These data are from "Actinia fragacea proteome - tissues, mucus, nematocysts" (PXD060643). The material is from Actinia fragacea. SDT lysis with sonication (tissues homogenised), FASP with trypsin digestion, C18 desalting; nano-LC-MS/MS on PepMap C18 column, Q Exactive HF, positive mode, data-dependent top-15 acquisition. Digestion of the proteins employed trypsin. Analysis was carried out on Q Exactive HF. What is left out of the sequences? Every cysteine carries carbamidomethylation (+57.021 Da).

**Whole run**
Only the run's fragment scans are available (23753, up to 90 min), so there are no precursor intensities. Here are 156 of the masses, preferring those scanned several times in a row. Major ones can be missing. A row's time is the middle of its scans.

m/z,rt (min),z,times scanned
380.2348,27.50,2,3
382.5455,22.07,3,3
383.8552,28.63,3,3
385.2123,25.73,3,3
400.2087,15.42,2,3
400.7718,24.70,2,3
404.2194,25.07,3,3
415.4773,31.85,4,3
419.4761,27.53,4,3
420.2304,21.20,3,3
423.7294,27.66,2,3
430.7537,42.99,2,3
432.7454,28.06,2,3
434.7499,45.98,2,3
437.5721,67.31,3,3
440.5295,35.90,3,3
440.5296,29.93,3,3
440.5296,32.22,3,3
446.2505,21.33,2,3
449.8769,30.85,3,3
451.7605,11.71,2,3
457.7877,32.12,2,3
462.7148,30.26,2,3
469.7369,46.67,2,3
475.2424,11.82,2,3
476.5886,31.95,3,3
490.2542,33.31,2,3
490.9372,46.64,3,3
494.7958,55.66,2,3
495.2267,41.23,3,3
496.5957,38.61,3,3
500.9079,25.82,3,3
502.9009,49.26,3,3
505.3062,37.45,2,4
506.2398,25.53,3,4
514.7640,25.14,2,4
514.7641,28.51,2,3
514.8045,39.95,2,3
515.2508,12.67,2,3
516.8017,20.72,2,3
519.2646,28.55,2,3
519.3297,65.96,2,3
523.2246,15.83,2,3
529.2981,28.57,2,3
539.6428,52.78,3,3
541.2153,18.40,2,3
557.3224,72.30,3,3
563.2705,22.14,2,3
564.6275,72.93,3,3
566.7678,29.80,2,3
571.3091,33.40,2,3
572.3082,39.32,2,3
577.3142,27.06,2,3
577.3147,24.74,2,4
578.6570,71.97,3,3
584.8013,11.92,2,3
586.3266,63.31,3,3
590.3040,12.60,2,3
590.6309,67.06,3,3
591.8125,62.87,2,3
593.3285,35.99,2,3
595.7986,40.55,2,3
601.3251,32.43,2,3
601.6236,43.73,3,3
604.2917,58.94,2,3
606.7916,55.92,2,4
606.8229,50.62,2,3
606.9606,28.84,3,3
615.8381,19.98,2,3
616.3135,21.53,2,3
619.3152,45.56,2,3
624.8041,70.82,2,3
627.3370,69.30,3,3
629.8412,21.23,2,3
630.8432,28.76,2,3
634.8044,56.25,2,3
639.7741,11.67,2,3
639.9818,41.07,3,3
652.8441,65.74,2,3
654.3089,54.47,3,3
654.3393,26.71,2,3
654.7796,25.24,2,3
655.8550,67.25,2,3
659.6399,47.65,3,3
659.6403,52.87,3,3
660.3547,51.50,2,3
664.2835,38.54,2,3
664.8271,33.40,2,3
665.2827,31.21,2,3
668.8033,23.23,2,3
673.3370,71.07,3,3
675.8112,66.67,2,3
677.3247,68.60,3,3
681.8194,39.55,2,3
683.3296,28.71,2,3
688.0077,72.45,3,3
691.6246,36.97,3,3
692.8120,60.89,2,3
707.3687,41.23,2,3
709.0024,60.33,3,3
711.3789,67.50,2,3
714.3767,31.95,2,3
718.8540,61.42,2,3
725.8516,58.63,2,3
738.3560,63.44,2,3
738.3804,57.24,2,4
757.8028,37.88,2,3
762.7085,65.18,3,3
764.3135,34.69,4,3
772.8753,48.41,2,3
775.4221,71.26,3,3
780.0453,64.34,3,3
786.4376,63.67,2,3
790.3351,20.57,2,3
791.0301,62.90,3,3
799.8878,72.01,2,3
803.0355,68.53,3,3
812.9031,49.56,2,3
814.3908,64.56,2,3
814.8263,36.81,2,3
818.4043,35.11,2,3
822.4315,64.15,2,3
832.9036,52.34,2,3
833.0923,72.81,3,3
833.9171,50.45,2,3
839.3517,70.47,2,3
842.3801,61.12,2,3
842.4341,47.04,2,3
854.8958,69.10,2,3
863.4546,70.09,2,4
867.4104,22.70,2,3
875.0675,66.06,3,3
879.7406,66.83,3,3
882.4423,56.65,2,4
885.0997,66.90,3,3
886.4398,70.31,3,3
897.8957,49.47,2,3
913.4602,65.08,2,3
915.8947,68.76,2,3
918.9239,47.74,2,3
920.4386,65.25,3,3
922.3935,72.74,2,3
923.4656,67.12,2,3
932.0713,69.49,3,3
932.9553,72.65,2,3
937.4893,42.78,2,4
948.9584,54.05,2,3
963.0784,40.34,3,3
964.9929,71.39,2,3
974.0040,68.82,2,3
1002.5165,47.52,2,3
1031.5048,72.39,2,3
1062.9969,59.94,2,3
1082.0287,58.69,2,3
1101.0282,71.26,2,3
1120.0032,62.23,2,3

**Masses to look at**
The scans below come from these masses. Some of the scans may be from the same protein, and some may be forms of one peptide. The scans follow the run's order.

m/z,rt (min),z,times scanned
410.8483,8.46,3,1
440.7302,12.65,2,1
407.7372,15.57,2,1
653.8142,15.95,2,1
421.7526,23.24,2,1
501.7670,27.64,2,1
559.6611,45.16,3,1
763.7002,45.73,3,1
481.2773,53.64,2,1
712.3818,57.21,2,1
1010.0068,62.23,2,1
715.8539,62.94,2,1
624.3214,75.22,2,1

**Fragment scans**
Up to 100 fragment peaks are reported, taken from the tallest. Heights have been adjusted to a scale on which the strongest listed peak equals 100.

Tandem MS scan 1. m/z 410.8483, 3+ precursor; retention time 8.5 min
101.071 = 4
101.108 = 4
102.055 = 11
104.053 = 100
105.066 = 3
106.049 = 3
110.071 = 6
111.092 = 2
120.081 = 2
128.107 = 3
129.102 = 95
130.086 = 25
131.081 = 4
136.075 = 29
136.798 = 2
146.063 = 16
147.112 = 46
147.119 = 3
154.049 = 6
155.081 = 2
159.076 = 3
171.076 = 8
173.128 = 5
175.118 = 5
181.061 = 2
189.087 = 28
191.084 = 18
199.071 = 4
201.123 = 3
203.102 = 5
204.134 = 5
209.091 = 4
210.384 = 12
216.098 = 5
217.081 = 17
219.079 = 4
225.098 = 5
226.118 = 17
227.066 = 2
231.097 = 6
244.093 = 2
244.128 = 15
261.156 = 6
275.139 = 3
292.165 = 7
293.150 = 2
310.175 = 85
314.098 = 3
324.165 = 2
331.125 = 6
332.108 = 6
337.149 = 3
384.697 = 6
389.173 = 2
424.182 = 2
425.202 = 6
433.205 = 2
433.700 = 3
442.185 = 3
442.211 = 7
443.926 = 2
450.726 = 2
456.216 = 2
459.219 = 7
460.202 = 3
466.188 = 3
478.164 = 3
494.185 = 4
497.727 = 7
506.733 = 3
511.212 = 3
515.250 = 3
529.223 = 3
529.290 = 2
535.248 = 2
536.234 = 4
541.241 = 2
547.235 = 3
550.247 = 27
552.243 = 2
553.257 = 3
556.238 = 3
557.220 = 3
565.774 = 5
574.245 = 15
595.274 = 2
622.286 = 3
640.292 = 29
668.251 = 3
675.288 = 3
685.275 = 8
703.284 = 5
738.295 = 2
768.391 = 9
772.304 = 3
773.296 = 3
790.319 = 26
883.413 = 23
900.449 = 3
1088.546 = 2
Best candidate: MSEDKSQDYK
Confidence in the match: confident
Protein: Catenin beta-like (LOC116295444, A0A6P8I2I0, Actinia tenebrosa)
Annotation: imm Q (101.071) | imm K (101.108) | imm E (102.055) | imm M (104.053) | y1-H2O (129.102) | y1-NH3 (130.086) | imm Y (136.075) | y1 (147.112) | internal SE-CO (189.087) | a2 (191.084) | internal SE-H2O (199.071) | internal SQ (216.098) | internal SE (217.081) | b2 (219.079) | internal QD (244.093) | internal DK (244.128) | y2-H2O (292.165) | y2-NH3 (293.150) | y2 (310.175) | internal SED-H2O (314.098) | b6-NH3++ (331.125) | internal SED (332.108) | y6++ (384.697) | y3 (425.202) | y7-H2O++ (433.205) | y7-NH3++ (433.700) | y7++ (442.211) | internal DKSQ (459.219) | internal SEDK (460.202) | internal SQDY (494.185) | y8-H2O++ (497.727) | y8++ (506.733) | y4-H2O (535.248) | y4-NH3 (536.234) | y9-H2O++ (541.241) | y9++ (550.247) | y4 (553.257) | y5-H2O (622.286) | y5 (640.292) | y6 (768.391) | y7 (883.413)

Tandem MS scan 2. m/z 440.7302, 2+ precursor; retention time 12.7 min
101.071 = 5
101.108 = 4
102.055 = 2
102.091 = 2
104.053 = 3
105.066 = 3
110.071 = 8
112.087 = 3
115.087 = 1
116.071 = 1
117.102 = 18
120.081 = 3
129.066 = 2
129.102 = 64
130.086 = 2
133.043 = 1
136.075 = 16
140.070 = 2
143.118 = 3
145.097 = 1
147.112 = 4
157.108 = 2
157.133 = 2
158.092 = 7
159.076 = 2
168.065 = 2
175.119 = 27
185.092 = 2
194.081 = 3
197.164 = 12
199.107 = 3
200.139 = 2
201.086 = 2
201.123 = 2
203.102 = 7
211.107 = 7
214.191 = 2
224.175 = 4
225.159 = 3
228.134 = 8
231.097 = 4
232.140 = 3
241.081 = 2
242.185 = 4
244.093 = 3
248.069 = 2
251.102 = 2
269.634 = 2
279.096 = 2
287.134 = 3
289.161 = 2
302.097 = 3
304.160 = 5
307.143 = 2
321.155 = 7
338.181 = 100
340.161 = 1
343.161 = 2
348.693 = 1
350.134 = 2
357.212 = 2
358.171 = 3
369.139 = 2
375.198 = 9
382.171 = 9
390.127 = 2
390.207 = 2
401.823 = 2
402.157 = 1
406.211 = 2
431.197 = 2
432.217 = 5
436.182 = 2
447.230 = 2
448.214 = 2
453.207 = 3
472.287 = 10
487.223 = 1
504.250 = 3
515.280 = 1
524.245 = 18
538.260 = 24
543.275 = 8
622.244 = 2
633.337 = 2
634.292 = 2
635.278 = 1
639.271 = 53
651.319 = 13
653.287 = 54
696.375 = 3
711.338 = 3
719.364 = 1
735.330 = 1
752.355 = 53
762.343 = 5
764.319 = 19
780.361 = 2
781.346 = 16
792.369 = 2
Best candidate: KLDADYR
Confidence in the match: confident
Protein: Dolichyl-diphosphooligosaccharide--protein glycosyltransferase subunit 1 (LOC116290634, A0A6P8HEY9, Actinia tenebrosa)
Annotation: a1 (101.108) | imm R-NH3 (112.087) | imm Y (136.075) | y1-H2O (157.108) | y1-NH3 (158.092) | y1 (175.119) | a2 (214.191) | b2-H2O (224.175) | b2-NH3 (225.159) | b2 (242.185) | internal DY-CO (251.102) | internal DY (279.096) | internal DAD (302.097) | y2-NH3 (321.155) | y2 (338.181) | internal ADY (350.134) | b3 (357.212) | parent-NH3++ (432.217) | y3-NH3 (436.182) | y3 (453.207) | a5 (515.280) | y4 (524.245) | b5 (543.275) | y5-NH3 (622.244) | y5 (639.271) | y6-NH3 (735.330) | y6 (752.355)
Probably co-isolated: VQDYAER, charge 2, m/z 440.71; its peaks: b2 (228.134) | y2 (304.160) | b3 (343.161) | y3 (375.198) | y4 (538.260) | y5 (653.287) | y6 (781.346)

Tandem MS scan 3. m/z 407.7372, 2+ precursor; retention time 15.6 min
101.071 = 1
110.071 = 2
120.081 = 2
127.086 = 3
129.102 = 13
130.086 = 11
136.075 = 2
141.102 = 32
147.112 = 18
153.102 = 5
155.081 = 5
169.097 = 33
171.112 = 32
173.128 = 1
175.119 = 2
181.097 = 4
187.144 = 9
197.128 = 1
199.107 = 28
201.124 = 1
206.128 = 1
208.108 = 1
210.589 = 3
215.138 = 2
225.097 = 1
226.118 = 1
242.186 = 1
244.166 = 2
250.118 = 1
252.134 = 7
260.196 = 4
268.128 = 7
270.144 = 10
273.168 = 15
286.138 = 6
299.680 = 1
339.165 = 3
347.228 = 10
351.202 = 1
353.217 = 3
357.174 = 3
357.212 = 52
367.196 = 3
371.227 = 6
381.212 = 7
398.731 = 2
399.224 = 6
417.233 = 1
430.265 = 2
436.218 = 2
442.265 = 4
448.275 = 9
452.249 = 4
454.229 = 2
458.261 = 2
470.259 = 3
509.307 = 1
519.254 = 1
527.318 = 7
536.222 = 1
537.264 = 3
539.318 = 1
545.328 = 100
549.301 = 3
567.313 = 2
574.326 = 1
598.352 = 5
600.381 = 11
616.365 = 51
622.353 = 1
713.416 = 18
Best candidate: TPAPTSIK
Confidence in the match: confident
Protein: Dolichyl-diphosphooligosaccharide--protein glycosyltransferase subunit 1 (LOC116290634, A0A6P8HEY9, Actinia tenebrosa)
Annotation: y1-H2O (129.102) | y1-NH3 (130.086) | internal PA-CO (141.102) | y1 (147.112) | internal PA (169.097) | a2 (171.112) | internal SI-CO (173.128) | b2-H2O (181.097) | b2 (199.107) | internal SI (201.124) | y2-H2O (242.186) | b3-H2O (252.134) | y2 (260.196) | internal PTS-H2O (268.128) | b3 (270.144) | y5++ (273.168) | internal PTS (286.138) | y6-H2O++ (299.680) | y3 (347.228) | internal APTS (357.174) | y7++ (357.212) | b4 (367.196) | parent-H2O++ (398.731) | parent-NH3++ (399.224) | y4-H2O (430.265) | y4 (448.275) | internal PAPTS (454.229) | y5-H2O (527.318) | b6-H2O (537.264) | y5 (545.328) | internal PAPTSI (567.313) | y6-H2O (598.352) | y6 (616.365) | y7 (713.416)

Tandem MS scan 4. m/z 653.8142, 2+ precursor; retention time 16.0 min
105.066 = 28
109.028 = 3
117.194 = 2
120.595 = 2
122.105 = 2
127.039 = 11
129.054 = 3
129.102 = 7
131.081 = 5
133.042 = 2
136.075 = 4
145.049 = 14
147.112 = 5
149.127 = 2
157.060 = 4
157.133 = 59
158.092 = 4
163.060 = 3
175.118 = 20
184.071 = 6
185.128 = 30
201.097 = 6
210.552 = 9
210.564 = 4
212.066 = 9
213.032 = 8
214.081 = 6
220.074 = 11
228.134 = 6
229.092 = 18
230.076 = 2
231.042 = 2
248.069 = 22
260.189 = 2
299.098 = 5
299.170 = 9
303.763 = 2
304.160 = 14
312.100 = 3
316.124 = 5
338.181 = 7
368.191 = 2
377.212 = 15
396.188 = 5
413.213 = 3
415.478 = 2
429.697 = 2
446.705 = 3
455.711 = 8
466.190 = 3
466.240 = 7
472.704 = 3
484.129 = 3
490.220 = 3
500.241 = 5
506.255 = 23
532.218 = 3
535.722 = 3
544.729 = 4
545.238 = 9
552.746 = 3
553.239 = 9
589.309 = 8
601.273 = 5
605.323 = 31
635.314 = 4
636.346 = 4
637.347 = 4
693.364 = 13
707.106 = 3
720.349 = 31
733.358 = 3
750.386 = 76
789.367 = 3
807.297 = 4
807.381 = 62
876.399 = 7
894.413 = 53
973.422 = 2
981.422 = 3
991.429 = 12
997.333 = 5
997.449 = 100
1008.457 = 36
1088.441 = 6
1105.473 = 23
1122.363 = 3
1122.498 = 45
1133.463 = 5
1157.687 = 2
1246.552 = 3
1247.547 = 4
Best candidate: ALNNSSDVETTR
Confidence in the match: confident
Protein: Catenin beta-like (LOC116295444, A0A6P8I2I0, Actinia tenebrosa)
Annotation: a2 (157.133) | y1-NH3 (158.092) | y1 (175.118) | b2 (185.128) | internal NN-CO (201.097) | internal LN (228.134) | internal NN (229.092) | b3 (299.170) | internal NNS (316.124) | y3 (377.212) | b4-NH3 (396.188) | b4 (413.213) | b5 (500.241) | y4 (506.255) | y10-H2O++ (552.746) | y10-NH3++ (553.239) | y5 (605.323) | y6 (720.349) | y7-H2O (789.367) | y7 (807.381) | y8-H2O (876.399) | y8 (894.413) | y9-NH3 (991.429) | y9 (1008.457) | y10-NH3 (1105.473) | y10 (1122.498)

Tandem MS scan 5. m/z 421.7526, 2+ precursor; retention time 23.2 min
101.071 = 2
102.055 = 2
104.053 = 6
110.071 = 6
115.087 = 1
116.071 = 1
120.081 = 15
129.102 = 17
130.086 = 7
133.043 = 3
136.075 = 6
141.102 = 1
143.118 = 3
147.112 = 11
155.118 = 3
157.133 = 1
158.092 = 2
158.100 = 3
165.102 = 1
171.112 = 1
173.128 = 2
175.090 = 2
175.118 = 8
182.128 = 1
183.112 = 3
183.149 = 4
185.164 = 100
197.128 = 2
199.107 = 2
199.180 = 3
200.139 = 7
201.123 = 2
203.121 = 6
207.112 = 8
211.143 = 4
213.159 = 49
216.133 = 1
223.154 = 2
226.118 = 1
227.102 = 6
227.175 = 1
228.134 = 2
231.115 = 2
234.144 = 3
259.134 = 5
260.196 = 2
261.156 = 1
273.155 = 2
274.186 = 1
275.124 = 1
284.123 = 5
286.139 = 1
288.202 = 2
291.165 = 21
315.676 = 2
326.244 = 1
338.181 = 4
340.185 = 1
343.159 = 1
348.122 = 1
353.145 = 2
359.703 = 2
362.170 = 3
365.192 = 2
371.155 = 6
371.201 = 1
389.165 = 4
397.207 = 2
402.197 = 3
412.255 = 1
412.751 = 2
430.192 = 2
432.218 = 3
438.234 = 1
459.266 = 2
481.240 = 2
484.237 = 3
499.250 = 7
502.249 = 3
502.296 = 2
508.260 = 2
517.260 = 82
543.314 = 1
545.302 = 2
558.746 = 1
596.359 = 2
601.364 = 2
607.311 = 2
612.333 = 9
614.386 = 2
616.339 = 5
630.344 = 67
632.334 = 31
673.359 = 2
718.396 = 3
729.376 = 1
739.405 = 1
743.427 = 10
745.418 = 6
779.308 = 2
Best candidate: VILPEGSK
Confidence in the match: confident
Protein: Dolichyl-diphosphooligosaccharide--protein glycosyltransferase subunit 1 (LOC116290634, A0A6P8HEY9, Actinia tenebrosa)
Annotation: imm E (102.055) | y1-H2O (129.102) | y1-NH3 (130.086) | y1 (147.112) | internal LP-CO (183.149) | a2 (185.164) | internal PE-CO (199.107) | internal IL-CO (199.180) | internal LP (211.143) | b2 (213.159) | y2-H2O (216.133) | internal PE (227.102) | internal IL (227.175) | y2 (234.144) | y5++ (259.134) | y3-H2O (273.155) | internal PEG (284.123) | y3 (291.165) | y6++ (315.676) | b3 (326.244) | internal LPE (340.185) | internal PEGS (371.155) | internal LPEG (397.207) | y4-H2O (402.197) | y5-H2O (499.250) | y5 (517.260) | y6-H2O (612.333) | y6 (630.344) | y7 (743.427)

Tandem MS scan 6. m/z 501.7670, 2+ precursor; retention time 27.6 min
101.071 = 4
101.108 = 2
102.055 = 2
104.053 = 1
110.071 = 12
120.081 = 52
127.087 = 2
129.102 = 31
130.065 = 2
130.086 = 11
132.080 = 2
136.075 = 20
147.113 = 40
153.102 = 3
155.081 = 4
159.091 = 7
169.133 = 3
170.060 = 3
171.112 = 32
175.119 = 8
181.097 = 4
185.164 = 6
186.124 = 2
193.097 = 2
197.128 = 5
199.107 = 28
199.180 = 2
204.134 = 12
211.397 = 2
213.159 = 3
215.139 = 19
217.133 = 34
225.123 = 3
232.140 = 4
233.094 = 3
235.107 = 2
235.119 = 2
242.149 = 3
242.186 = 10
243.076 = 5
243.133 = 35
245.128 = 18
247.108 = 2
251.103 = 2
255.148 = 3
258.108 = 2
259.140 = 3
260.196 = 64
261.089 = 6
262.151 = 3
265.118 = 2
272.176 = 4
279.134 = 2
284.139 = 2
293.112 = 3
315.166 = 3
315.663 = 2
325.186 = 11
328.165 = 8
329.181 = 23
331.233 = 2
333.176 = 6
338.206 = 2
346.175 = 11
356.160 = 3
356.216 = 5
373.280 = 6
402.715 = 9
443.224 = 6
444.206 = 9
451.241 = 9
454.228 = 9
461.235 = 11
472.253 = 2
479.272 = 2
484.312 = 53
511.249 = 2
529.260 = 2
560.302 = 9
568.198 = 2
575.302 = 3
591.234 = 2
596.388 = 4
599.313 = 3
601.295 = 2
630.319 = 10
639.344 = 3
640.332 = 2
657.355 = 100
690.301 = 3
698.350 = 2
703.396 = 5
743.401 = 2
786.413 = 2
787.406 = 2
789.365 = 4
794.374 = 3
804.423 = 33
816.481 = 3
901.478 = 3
Best candidate: TPFPVQEGK
Confidence in the match: confident
Protein: Dolichyl-diphosphooligosaccharide--protein glycosyltransferase subunit 1 (LOC116290634, A0A6P8HEY9, Actinia tenebrosa)
Annotation: imm Q (101.071) | imm K (101.108) | imm E (102.055) | imm F (120.081) | y1-H2O (129.102) | y1-NH3 (130.086) | y1 (147.113) | internal PV-CO (169.133) | a2 (171.112) | b2-H2O (181.097) | y2-H2O (186.124) | internal PV (197.128) | b2 (199.107) | y2 (204.134) | internal PF-CO (217.133) | internal PF (245.128) | internal QE (258.108) | y3-H2O (315.166) | internal PVQ (325.186) | b3-H2O (328.165) | y6++ (329.181) | y3 (333.176) | b3 (346.175) | y7++ (402.715) | b4 (443.224) | y4-NH3 (444.206) | y8++ (451.241) | internal PVQE (454.228) | y4 (461.235) | internal FPVQ (472.253) | internal PVQEG (511.249) | y5 (560.302) | y6-H2O (639.344) | y6-NH3 (640.332) | y6 (657.355) | internal PFPVQE (698.350) | y7-H2O (786.413) | y7 (804.423) | y8 (901.478)

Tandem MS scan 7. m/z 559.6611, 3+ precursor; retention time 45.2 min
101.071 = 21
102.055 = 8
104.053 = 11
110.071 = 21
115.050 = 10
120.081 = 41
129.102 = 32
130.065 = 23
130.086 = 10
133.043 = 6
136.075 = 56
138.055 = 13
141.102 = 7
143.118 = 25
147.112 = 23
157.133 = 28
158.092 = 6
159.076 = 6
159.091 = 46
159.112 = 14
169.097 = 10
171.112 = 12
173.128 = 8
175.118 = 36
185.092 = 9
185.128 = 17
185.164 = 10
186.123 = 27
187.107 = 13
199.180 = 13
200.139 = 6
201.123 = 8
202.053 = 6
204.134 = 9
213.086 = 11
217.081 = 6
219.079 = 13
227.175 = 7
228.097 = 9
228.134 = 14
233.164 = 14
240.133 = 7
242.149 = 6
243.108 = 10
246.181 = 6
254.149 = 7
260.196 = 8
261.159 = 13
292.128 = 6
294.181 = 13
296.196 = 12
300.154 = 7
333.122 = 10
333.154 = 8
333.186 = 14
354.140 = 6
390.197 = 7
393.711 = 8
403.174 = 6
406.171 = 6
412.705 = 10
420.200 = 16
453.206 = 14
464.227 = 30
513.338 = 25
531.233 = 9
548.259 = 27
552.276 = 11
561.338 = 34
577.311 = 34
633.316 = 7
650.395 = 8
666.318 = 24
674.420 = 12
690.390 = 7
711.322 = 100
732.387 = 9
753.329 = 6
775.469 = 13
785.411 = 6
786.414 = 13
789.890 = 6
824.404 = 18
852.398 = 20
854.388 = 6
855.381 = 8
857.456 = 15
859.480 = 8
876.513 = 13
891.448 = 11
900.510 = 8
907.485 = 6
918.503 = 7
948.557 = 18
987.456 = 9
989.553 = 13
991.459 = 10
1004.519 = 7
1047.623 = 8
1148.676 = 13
Best candidate: LAGTSVTVNALHPGIVK
Confidence in the match: fairly confident
Protein: Retinol dehydrogenase 12-like isoform X1 (LOC116298411, A0A6P8ICM2, Actinia tenebrosa)
Annotation: imm H (110.071) | y1-H2O (129.102) | y1-NH3 (130.086) | y1 (147.112) | a2 (157.133) | b2 (185.128) | b3 (242.149) | y2 (246.181) | y5 (513.338) | y6 (650.395) | y9 (948.557) | y10 (1047.623) | y11 (1148.676)
Probably co-isolated: VSEHVNWIYQNMR, charge 3, m/z 559.27; its peaks: y1 (175.118) | b2 (187.107) | y3 (420.200) | b4 (453.206) | y4 (548.259) | b5 (552.276) | b6 (666.318) | y5 (711.322) | y6 (824.404) | b7 (852.398)

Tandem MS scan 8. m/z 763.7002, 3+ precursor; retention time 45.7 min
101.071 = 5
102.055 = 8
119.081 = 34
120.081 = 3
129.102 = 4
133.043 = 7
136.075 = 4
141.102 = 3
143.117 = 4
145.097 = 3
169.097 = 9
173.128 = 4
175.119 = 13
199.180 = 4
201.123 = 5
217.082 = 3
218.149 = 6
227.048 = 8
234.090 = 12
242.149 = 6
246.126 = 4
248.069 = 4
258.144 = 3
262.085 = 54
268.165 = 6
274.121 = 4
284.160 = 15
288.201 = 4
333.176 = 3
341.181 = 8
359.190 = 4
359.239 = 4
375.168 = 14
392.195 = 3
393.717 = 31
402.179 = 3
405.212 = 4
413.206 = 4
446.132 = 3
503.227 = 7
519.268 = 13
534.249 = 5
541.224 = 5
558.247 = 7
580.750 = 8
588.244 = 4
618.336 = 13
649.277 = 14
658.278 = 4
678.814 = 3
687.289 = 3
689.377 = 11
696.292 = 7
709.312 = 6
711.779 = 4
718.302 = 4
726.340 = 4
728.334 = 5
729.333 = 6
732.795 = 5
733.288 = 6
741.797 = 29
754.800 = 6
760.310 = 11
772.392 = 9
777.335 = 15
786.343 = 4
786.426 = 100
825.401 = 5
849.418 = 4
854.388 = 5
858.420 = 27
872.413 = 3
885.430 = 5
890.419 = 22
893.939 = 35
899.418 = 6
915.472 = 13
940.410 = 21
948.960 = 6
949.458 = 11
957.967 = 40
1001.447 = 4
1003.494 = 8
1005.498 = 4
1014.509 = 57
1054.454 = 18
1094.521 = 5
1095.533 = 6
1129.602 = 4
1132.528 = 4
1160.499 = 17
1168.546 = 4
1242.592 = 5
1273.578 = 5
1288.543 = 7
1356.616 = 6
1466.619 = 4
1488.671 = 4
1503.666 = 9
Best candidate: TCLQAGDREEITEPAVCALR
Confidence in the match: confident
Protein: Catenin beta-like (LOC116295444, A0A6P8I2I0, Actinia tenebrosa)
Annotation: imm Q (101.071) | imm E (102.055) | imm C(cam) (133.043) | internal PA-CO (141.102) | internal PA (169.097) | y1 (175.119) | a2 (234.090) | internal LQ (242.149) | internal CL-CO (246.126) | b2 (262.085) | internal PAV (268.165) | internal CL (274.121) | y2 (288.201) | y3 (359.239) | b3 (375.168) | y7++ (393.717) | internal CLQ (402.179) | b4 (503.227) | y4 (519.268) | b10++ (580.750) | y5 (618.336) | b12-H2O++ (678.814) | y6 (689.377) | y13++ (772.392) | y7 (786.426) | y15-H2O++ (849.418) | y15++ (858.420) | y16-NH3++ (885.430) | y16++ (893.939) | y8 (915.472) | y17-H2O++ (948.960) | y17-NH3++ (949.458) | y17++ (957.967) | b18++ (1001.447) | y18-H2O++ (1005.498) | y18++ (1014.509) | y19++ (1094.521) | y10 (1129.602) | b10 (1160.499) | b11 (1273.578) | b12-H2O (1356.616) | b13 (1503.666)

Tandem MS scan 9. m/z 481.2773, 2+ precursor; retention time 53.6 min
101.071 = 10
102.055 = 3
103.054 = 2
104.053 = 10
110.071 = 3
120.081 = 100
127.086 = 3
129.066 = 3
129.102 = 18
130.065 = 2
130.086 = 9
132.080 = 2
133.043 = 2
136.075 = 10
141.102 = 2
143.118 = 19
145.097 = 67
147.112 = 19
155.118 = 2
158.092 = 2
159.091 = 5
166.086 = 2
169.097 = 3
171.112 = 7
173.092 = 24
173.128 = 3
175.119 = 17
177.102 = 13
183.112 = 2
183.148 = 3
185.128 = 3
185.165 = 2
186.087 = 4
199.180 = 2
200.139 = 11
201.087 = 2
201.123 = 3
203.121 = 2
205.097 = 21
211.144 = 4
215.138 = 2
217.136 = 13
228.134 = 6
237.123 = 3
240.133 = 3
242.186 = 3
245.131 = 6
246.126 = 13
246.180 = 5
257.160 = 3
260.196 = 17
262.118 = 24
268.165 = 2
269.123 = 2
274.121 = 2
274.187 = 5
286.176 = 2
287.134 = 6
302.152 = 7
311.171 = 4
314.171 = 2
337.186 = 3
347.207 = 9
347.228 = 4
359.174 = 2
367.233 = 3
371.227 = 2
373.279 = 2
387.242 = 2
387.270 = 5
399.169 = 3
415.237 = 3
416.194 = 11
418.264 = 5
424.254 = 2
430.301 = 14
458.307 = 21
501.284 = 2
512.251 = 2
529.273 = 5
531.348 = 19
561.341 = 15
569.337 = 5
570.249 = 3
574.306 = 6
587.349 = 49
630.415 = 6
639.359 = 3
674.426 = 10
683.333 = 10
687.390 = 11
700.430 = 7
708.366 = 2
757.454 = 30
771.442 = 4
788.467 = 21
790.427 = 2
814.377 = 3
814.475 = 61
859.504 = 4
Best candidate: FGGIEALVR
Confidence in the match: confident
Protein: Catenin beta-like (LOC116295444, A0A6P8I2I0, Actinia tenebrosa)
Annotation: imm E (102.055) | imm F (120.081) | y1-NH3 (158.092) | y1 (175.119) | a2 (177.102) | b2 (205.097) | internal GGI (228.134) | y2-NH3 (257.160) | b3 (262.118) | y2 (274.187) | internal IEA (314.171) | y3 (387.270) | y4 (458.307) | y5-H2O (569.337) | y5 (587.349) | y6 (700.430) | y7 (757.454) | y8 (814.475)

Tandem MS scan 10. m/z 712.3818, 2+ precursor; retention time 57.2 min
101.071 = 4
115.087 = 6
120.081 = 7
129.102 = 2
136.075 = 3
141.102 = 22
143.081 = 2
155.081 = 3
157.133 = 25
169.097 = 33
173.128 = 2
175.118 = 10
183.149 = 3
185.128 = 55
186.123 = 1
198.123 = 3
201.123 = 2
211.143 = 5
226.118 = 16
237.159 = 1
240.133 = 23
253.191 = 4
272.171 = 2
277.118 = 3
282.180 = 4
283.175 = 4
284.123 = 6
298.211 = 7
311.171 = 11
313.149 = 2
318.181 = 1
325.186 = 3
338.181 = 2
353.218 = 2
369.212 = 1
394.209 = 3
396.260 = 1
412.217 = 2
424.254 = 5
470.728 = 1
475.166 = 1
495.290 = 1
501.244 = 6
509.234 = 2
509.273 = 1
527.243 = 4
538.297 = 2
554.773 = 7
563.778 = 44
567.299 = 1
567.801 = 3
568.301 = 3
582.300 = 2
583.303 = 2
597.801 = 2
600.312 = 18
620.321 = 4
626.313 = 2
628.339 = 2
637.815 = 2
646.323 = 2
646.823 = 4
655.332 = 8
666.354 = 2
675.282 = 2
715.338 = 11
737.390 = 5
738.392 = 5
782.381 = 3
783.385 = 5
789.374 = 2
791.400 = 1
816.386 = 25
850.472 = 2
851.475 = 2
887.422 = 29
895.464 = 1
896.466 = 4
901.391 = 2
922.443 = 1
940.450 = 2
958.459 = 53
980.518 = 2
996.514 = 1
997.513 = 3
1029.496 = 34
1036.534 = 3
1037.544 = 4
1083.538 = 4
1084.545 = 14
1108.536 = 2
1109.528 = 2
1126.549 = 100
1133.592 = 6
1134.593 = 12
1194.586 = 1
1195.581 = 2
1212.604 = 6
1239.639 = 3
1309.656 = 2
Best candidate: ALLPAAATDVYYR
Confidence in the match: confident
Protein: Dolichyl-diphosphooligosaccharide--protein glycosyltransferase subunit 1 (LOC116290634, A0A6P8HEY9, Actinia tenebrosa)
Annotation: internal AA-CO (115.087) | imm Y (136.075) | internal PA-CO (141.102) | internal AA (143.081) | a2 (157.133) | internal PA (169.097) | y1 (175.118) | internal LP-CO (183.149) | b2 (185.128) | internal LP (211.143) | internal PAA (240.133) | internal LPA (282.180) | b3 (298.211) | internal PAAA (311.171) | y2 (338.181) | internal LPAA (353.218) | internal PAAAT (412.217) | y8-H2O++ (470.728) | y3 (501.244) | internal PAAATD (527.243) | y10-H2O++ (554.773) | y10++ (563.778) | y4-H2O (582.300) | y4 (600.312) | y11++ (620.321) | y5 (715.338) | y6 (816.386) | y7 (887.422) | y8-H2O (940.450) | y8 (958.459) | y9 (1029.496) | y10-H2O (1108.536) | y10-NH3 (1109.528) | y10 (1126.549) | y11 (1239.639)

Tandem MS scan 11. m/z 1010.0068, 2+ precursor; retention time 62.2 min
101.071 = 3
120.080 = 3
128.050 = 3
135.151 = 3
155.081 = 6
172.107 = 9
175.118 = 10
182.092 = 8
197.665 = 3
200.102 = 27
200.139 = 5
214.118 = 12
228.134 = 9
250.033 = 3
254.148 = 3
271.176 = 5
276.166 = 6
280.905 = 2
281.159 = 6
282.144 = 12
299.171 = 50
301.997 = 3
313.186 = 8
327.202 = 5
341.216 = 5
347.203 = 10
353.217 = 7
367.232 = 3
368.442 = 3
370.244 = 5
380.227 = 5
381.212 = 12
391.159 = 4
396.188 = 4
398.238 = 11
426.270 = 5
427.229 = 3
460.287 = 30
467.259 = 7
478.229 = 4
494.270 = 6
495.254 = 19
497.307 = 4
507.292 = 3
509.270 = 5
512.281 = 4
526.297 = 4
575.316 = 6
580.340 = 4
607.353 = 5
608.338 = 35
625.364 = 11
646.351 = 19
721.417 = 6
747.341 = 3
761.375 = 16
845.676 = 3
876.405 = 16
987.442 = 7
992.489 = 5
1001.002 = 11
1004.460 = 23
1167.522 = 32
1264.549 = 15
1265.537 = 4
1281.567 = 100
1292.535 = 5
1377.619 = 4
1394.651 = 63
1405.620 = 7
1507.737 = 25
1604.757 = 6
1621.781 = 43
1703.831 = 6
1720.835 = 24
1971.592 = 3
Best candidate: QAVVNLINYQDDADLATR
Confidence in the match: confident
Protein: Catenin beta-like (LOC116295444, A0A6P8I2I0, Actinia tenebrosa)
Annotation: a1 (101.071) | a2 (172.107) | y1 (175.118) | b2-H2O (182.092) | b2 (200.102) | internal NL-CO (200.139) | internal VN (214.118) | internal NL (228.134) | a3 (271.176) | y2 (276.166) | b3-H2O (281.159) | b3-NH3 (282.144) | b3 (299.171) | internal VVN (313.186) | internal VNL (327.202) | internal NLI (341.216) | y3 (347.203) | a4 (370.244) | b4-H2O (380.227) | b4-NH3 (381.212) | b4 (398.238) | internal VVNL (426.270) | y4 (460.287) | b5-H2O (494.270) | b5-NH3 (495.254) | b5 (512.281) | y5 (575.316) | b6-H2O (607.353) | b6-NH3 (608.338) | b6 (625.364) | y6 (646.351) | b7-NH3 (721.417) | y7 (761.375) | y8 (876.405) | y9-NH3 (987.442) | parent-H2O++ (1001.002) | y9 (1004.460) | y10 (1167.522) | y11-NH3 (1264.549) | y11 (1281.567) | y12-NH3 (1377.619) | y12 (1394.651) | y13 (1507.737) | y14-NH3 (1604.757) | y14 (1621.781) | y15-NH3 (1703.831) | y15 (1720.835)

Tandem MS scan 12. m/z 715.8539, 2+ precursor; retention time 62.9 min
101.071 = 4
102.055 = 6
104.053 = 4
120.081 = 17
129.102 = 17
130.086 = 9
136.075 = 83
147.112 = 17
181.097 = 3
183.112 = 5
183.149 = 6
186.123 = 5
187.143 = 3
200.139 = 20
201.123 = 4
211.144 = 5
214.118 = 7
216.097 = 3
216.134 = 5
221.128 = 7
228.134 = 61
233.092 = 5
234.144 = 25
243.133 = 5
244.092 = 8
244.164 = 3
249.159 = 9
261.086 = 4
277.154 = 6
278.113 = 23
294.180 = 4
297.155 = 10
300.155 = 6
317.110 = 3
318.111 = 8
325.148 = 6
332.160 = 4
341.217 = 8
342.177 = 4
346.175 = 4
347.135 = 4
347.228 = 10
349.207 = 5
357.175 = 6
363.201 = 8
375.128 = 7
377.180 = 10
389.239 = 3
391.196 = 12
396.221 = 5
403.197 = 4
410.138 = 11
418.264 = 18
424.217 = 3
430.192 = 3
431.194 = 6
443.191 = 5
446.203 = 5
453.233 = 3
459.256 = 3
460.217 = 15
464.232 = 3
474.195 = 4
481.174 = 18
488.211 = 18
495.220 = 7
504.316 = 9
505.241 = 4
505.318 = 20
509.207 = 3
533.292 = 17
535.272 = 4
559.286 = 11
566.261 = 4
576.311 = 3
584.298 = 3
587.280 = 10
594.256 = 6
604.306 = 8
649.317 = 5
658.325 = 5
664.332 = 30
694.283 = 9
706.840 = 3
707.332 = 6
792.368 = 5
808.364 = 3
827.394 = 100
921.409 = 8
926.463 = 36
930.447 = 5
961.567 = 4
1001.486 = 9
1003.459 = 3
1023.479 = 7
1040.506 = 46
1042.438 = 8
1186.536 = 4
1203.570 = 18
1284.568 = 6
Best candidate: GGLYNVYMDAISK
Confidence in the match: confident
Protein: Dolichyl-diphosphooligosaccharide--protein glycosyltransferase subunit 1 (LOC116290634, A0A6P8HEY9, Actinia tenebrosa)
Annotation: imm M (104.053) | y1-H2O (129.102) | y1-NH3 (130.086) | imm Y (136.075) | y1 (147.112) | internal IS-H2O (183.112) | internal NV-CO (186.123) | a3 (200.139) | internal IS (201.123) | internal NV (214.118) | y2-H2O (216.134) | b3 (228.134) | y2 (234.144) | internal LY-CO (249.159) | internal LY (277.154) | internal YN (278.113) | internal DAI (300.155) | internal MDA (318.111) | y3 (347.228) | a4 (363.201) | internal YNV (377.180) | b4 (391.196) | internal YMD (410.138) | y4 (418.264) | internal MDAI (431.194) | internal YMDA (481.174) | b5-NH3 (488.211) | b5 (505.241) | internal VYMD (509.207) | y5 (533.292) | a6 (576.311) | b6-NH3 (587.280) | b6 (604.306) | y6 (664.332) | parent-H2O++ (706.840) | parent-NH3++ (707.332) | y7 (827.394) | y8 (926.463) | y9-NH3 (1023.479) | y9 (1040.506) | y10-NH3 (1186.536) | y10 (1203.570)
Probably co-isolated: TPMEFFAGNEVEADAADTTK, charge 3, m/z 715.32; its peaks: y3 (349.207) | y4 (464.232) | y5 (535.272) | y8 (792.368) | y9 (921.409)

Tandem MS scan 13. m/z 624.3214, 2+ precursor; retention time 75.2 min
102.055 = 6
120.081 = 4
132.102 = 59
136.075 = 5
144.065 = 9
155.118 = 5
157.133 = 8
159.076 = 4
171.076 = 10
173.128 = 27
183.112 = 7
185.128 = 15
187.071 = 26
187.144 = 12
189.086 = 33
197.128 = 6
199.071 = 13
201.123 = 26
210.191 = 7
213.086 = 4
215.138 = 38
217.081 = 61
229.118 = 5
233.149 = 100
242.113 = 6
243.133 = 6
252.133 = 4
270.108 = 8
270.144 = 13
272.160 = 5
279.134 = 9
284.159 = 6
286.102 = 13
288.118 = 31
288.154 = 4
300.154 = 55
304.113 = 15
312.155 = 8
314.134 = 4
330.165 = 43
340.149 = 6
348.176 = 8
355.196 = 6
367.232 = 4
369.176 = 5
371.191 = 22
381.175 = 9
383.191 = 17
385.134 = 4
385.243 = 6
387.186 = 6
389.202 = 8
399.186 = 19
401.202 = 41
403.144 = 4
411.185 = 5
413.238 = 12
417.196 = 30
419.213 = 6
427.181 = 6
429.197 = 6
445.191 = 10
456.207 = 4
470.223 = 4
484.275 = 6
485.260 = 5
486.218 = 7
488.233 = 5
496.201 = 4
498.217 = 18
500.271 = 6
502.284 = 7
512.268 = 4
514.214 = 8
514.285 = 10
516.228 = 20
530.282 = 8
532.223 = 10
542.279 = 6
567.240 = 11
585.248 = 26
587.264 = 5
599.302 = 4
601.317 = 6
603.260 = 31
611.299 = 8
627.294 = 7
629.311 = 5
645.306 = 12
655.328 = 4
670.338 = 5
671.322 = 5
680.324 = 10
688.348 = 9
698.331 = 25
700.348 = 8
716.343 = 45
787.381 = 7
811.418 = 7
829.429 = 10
Best candidate: LSSEIDAIADTL
Confidence in the match: confident
Protein: Dolichyl-diphosphooligosaccharide--protein glycosyltransferase subunit 1 (LOC116290634, A0A6P8HEY9, Actinia tenebrosa)
Annotation: imm E (102.055) | y1 (132.102) | internal AI-CO (157.133) | internal DA-CO (159.076) | a2 (173.128) | b2-H2O (183.112) | internal AI (185.128) | internal DA (187.071) | internal SE-CO (189.086) | internal SE-H2O (199.071) | b2 (201.123) | y2-H2O (215.138) | internal SE (217.081) | internal ID (229.118) | y2 (233.149) | internal EI (243.133) | internal ADT-H2O (270.108) | b3-H2O (270.144) | internal SSE-H2O (286.102) | internal ADT (288.118) | b3 (288.154) | internal IDA (300.154) | internal SSE (304.113) | y3-H2O (330.165) | y3 (348.176) | internal DAIA (371.191) | a4 (389.202) | b4-H2O (399.186) | y4-H2O (401.202) | internal IDAI (413.238) | b4 (417.196) | y4 (419.213) | internal EIDA (429.197) | internal SEID (445.191) | a5 (502.284) | b5-H2O (512.268) | y5-H2O (514.285) | b5 (530.282) | b6-H2O (627.294) | b6 (645.306) | a7 (688.348) | b7-H2O (698.331) | y7-H2O (700.348) | b7 (716.343) | b8-H2O (811.418) | b8 (829.429)

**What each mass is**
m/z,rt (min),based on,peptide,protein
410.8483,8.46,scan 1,MSEDKSQDYK,Catenin beta-like (A0A6P8I2I0)
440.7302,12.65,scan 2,KLDADYR,Dolichyl-diphosphooligosaccharide--protein glycosyltransferase subunit 1 (A0A6P8HEY9)
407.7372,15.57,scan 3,TPAPTSIK,Dolichyl-diphosphooligosaccharide--protein glycosyltransferase subunit 1 (A0A6P8HEY9)
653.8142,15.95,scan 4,ALNNSSDVETTR,Catenin beta-like (A0A6P8I2I0)
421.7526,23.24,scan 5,VILPEGSK,Dolichyl-diphosphooligosaccharide--protein glycosyltransferase subunit 1 (A0A6P8HEY9)
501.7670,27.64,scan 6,TPFPVQEGK,Dolichyl-diphosphooligosaccharide--protein glycosyltransferase subunit 1 (A0A6P8HEY9)
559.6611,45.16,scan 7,LAGTSVTVNALHPGIVK,Retinol dehydrogenase 12-like isoform X1 (A0A6P8ICM2)
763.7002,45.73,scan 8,TCLQAGDREEITEPAVCALR,Catenin beta-like (A0A6P8I2I0)
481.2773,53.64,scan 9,FGGIEALVR,Catenin beta-like (A0A6P8I2I0)
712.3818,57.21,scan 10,ALLPAAATDVYYR,Dolichyl-diphosphooligosaccharide--protein glycosyltransferase subunit 1 (A0A6P8HEY9)
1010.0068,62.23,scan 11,QAVVNLINYQDDADLATR,Catenin beta-like (A0A6P8I2I0)
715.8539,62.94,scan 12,GGLYNVYMDAISK,Dolichyl-diphosphooligosaccharide--protein glycosyltransferase subunit 1 (A0A6P8HEY9)
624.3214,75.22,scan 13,LSSEIDAIADTL,Dolichyl-diphosphooligosaccharide--protein glycosyltransferase subunit 1 (A0A6P8HEY9)

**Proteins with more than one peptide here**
- Scans 1, 4, 8, 9 and 11: 5 peptides of Catenin beta-like (LOC116295444, A0A6P8I2I0, Actinia tenebrosa). These scans cover residues 124-141, 191-202, 431-459 and 648-657 of its 746 residues.
- Scans 2, 3, 5, 6, 10, 12 and 13: 7 peptides of Dolichyl-diphosphooligosaccharide--protein glycosyltransferase subunit 1 (LOC116290634, A0A6P8HEY9, Actinia tenebrosa). These scans cover residues 267-274, 278-290, 368-375, 381-389, 486-498, 514-520 and 592-603 of its 603 residues.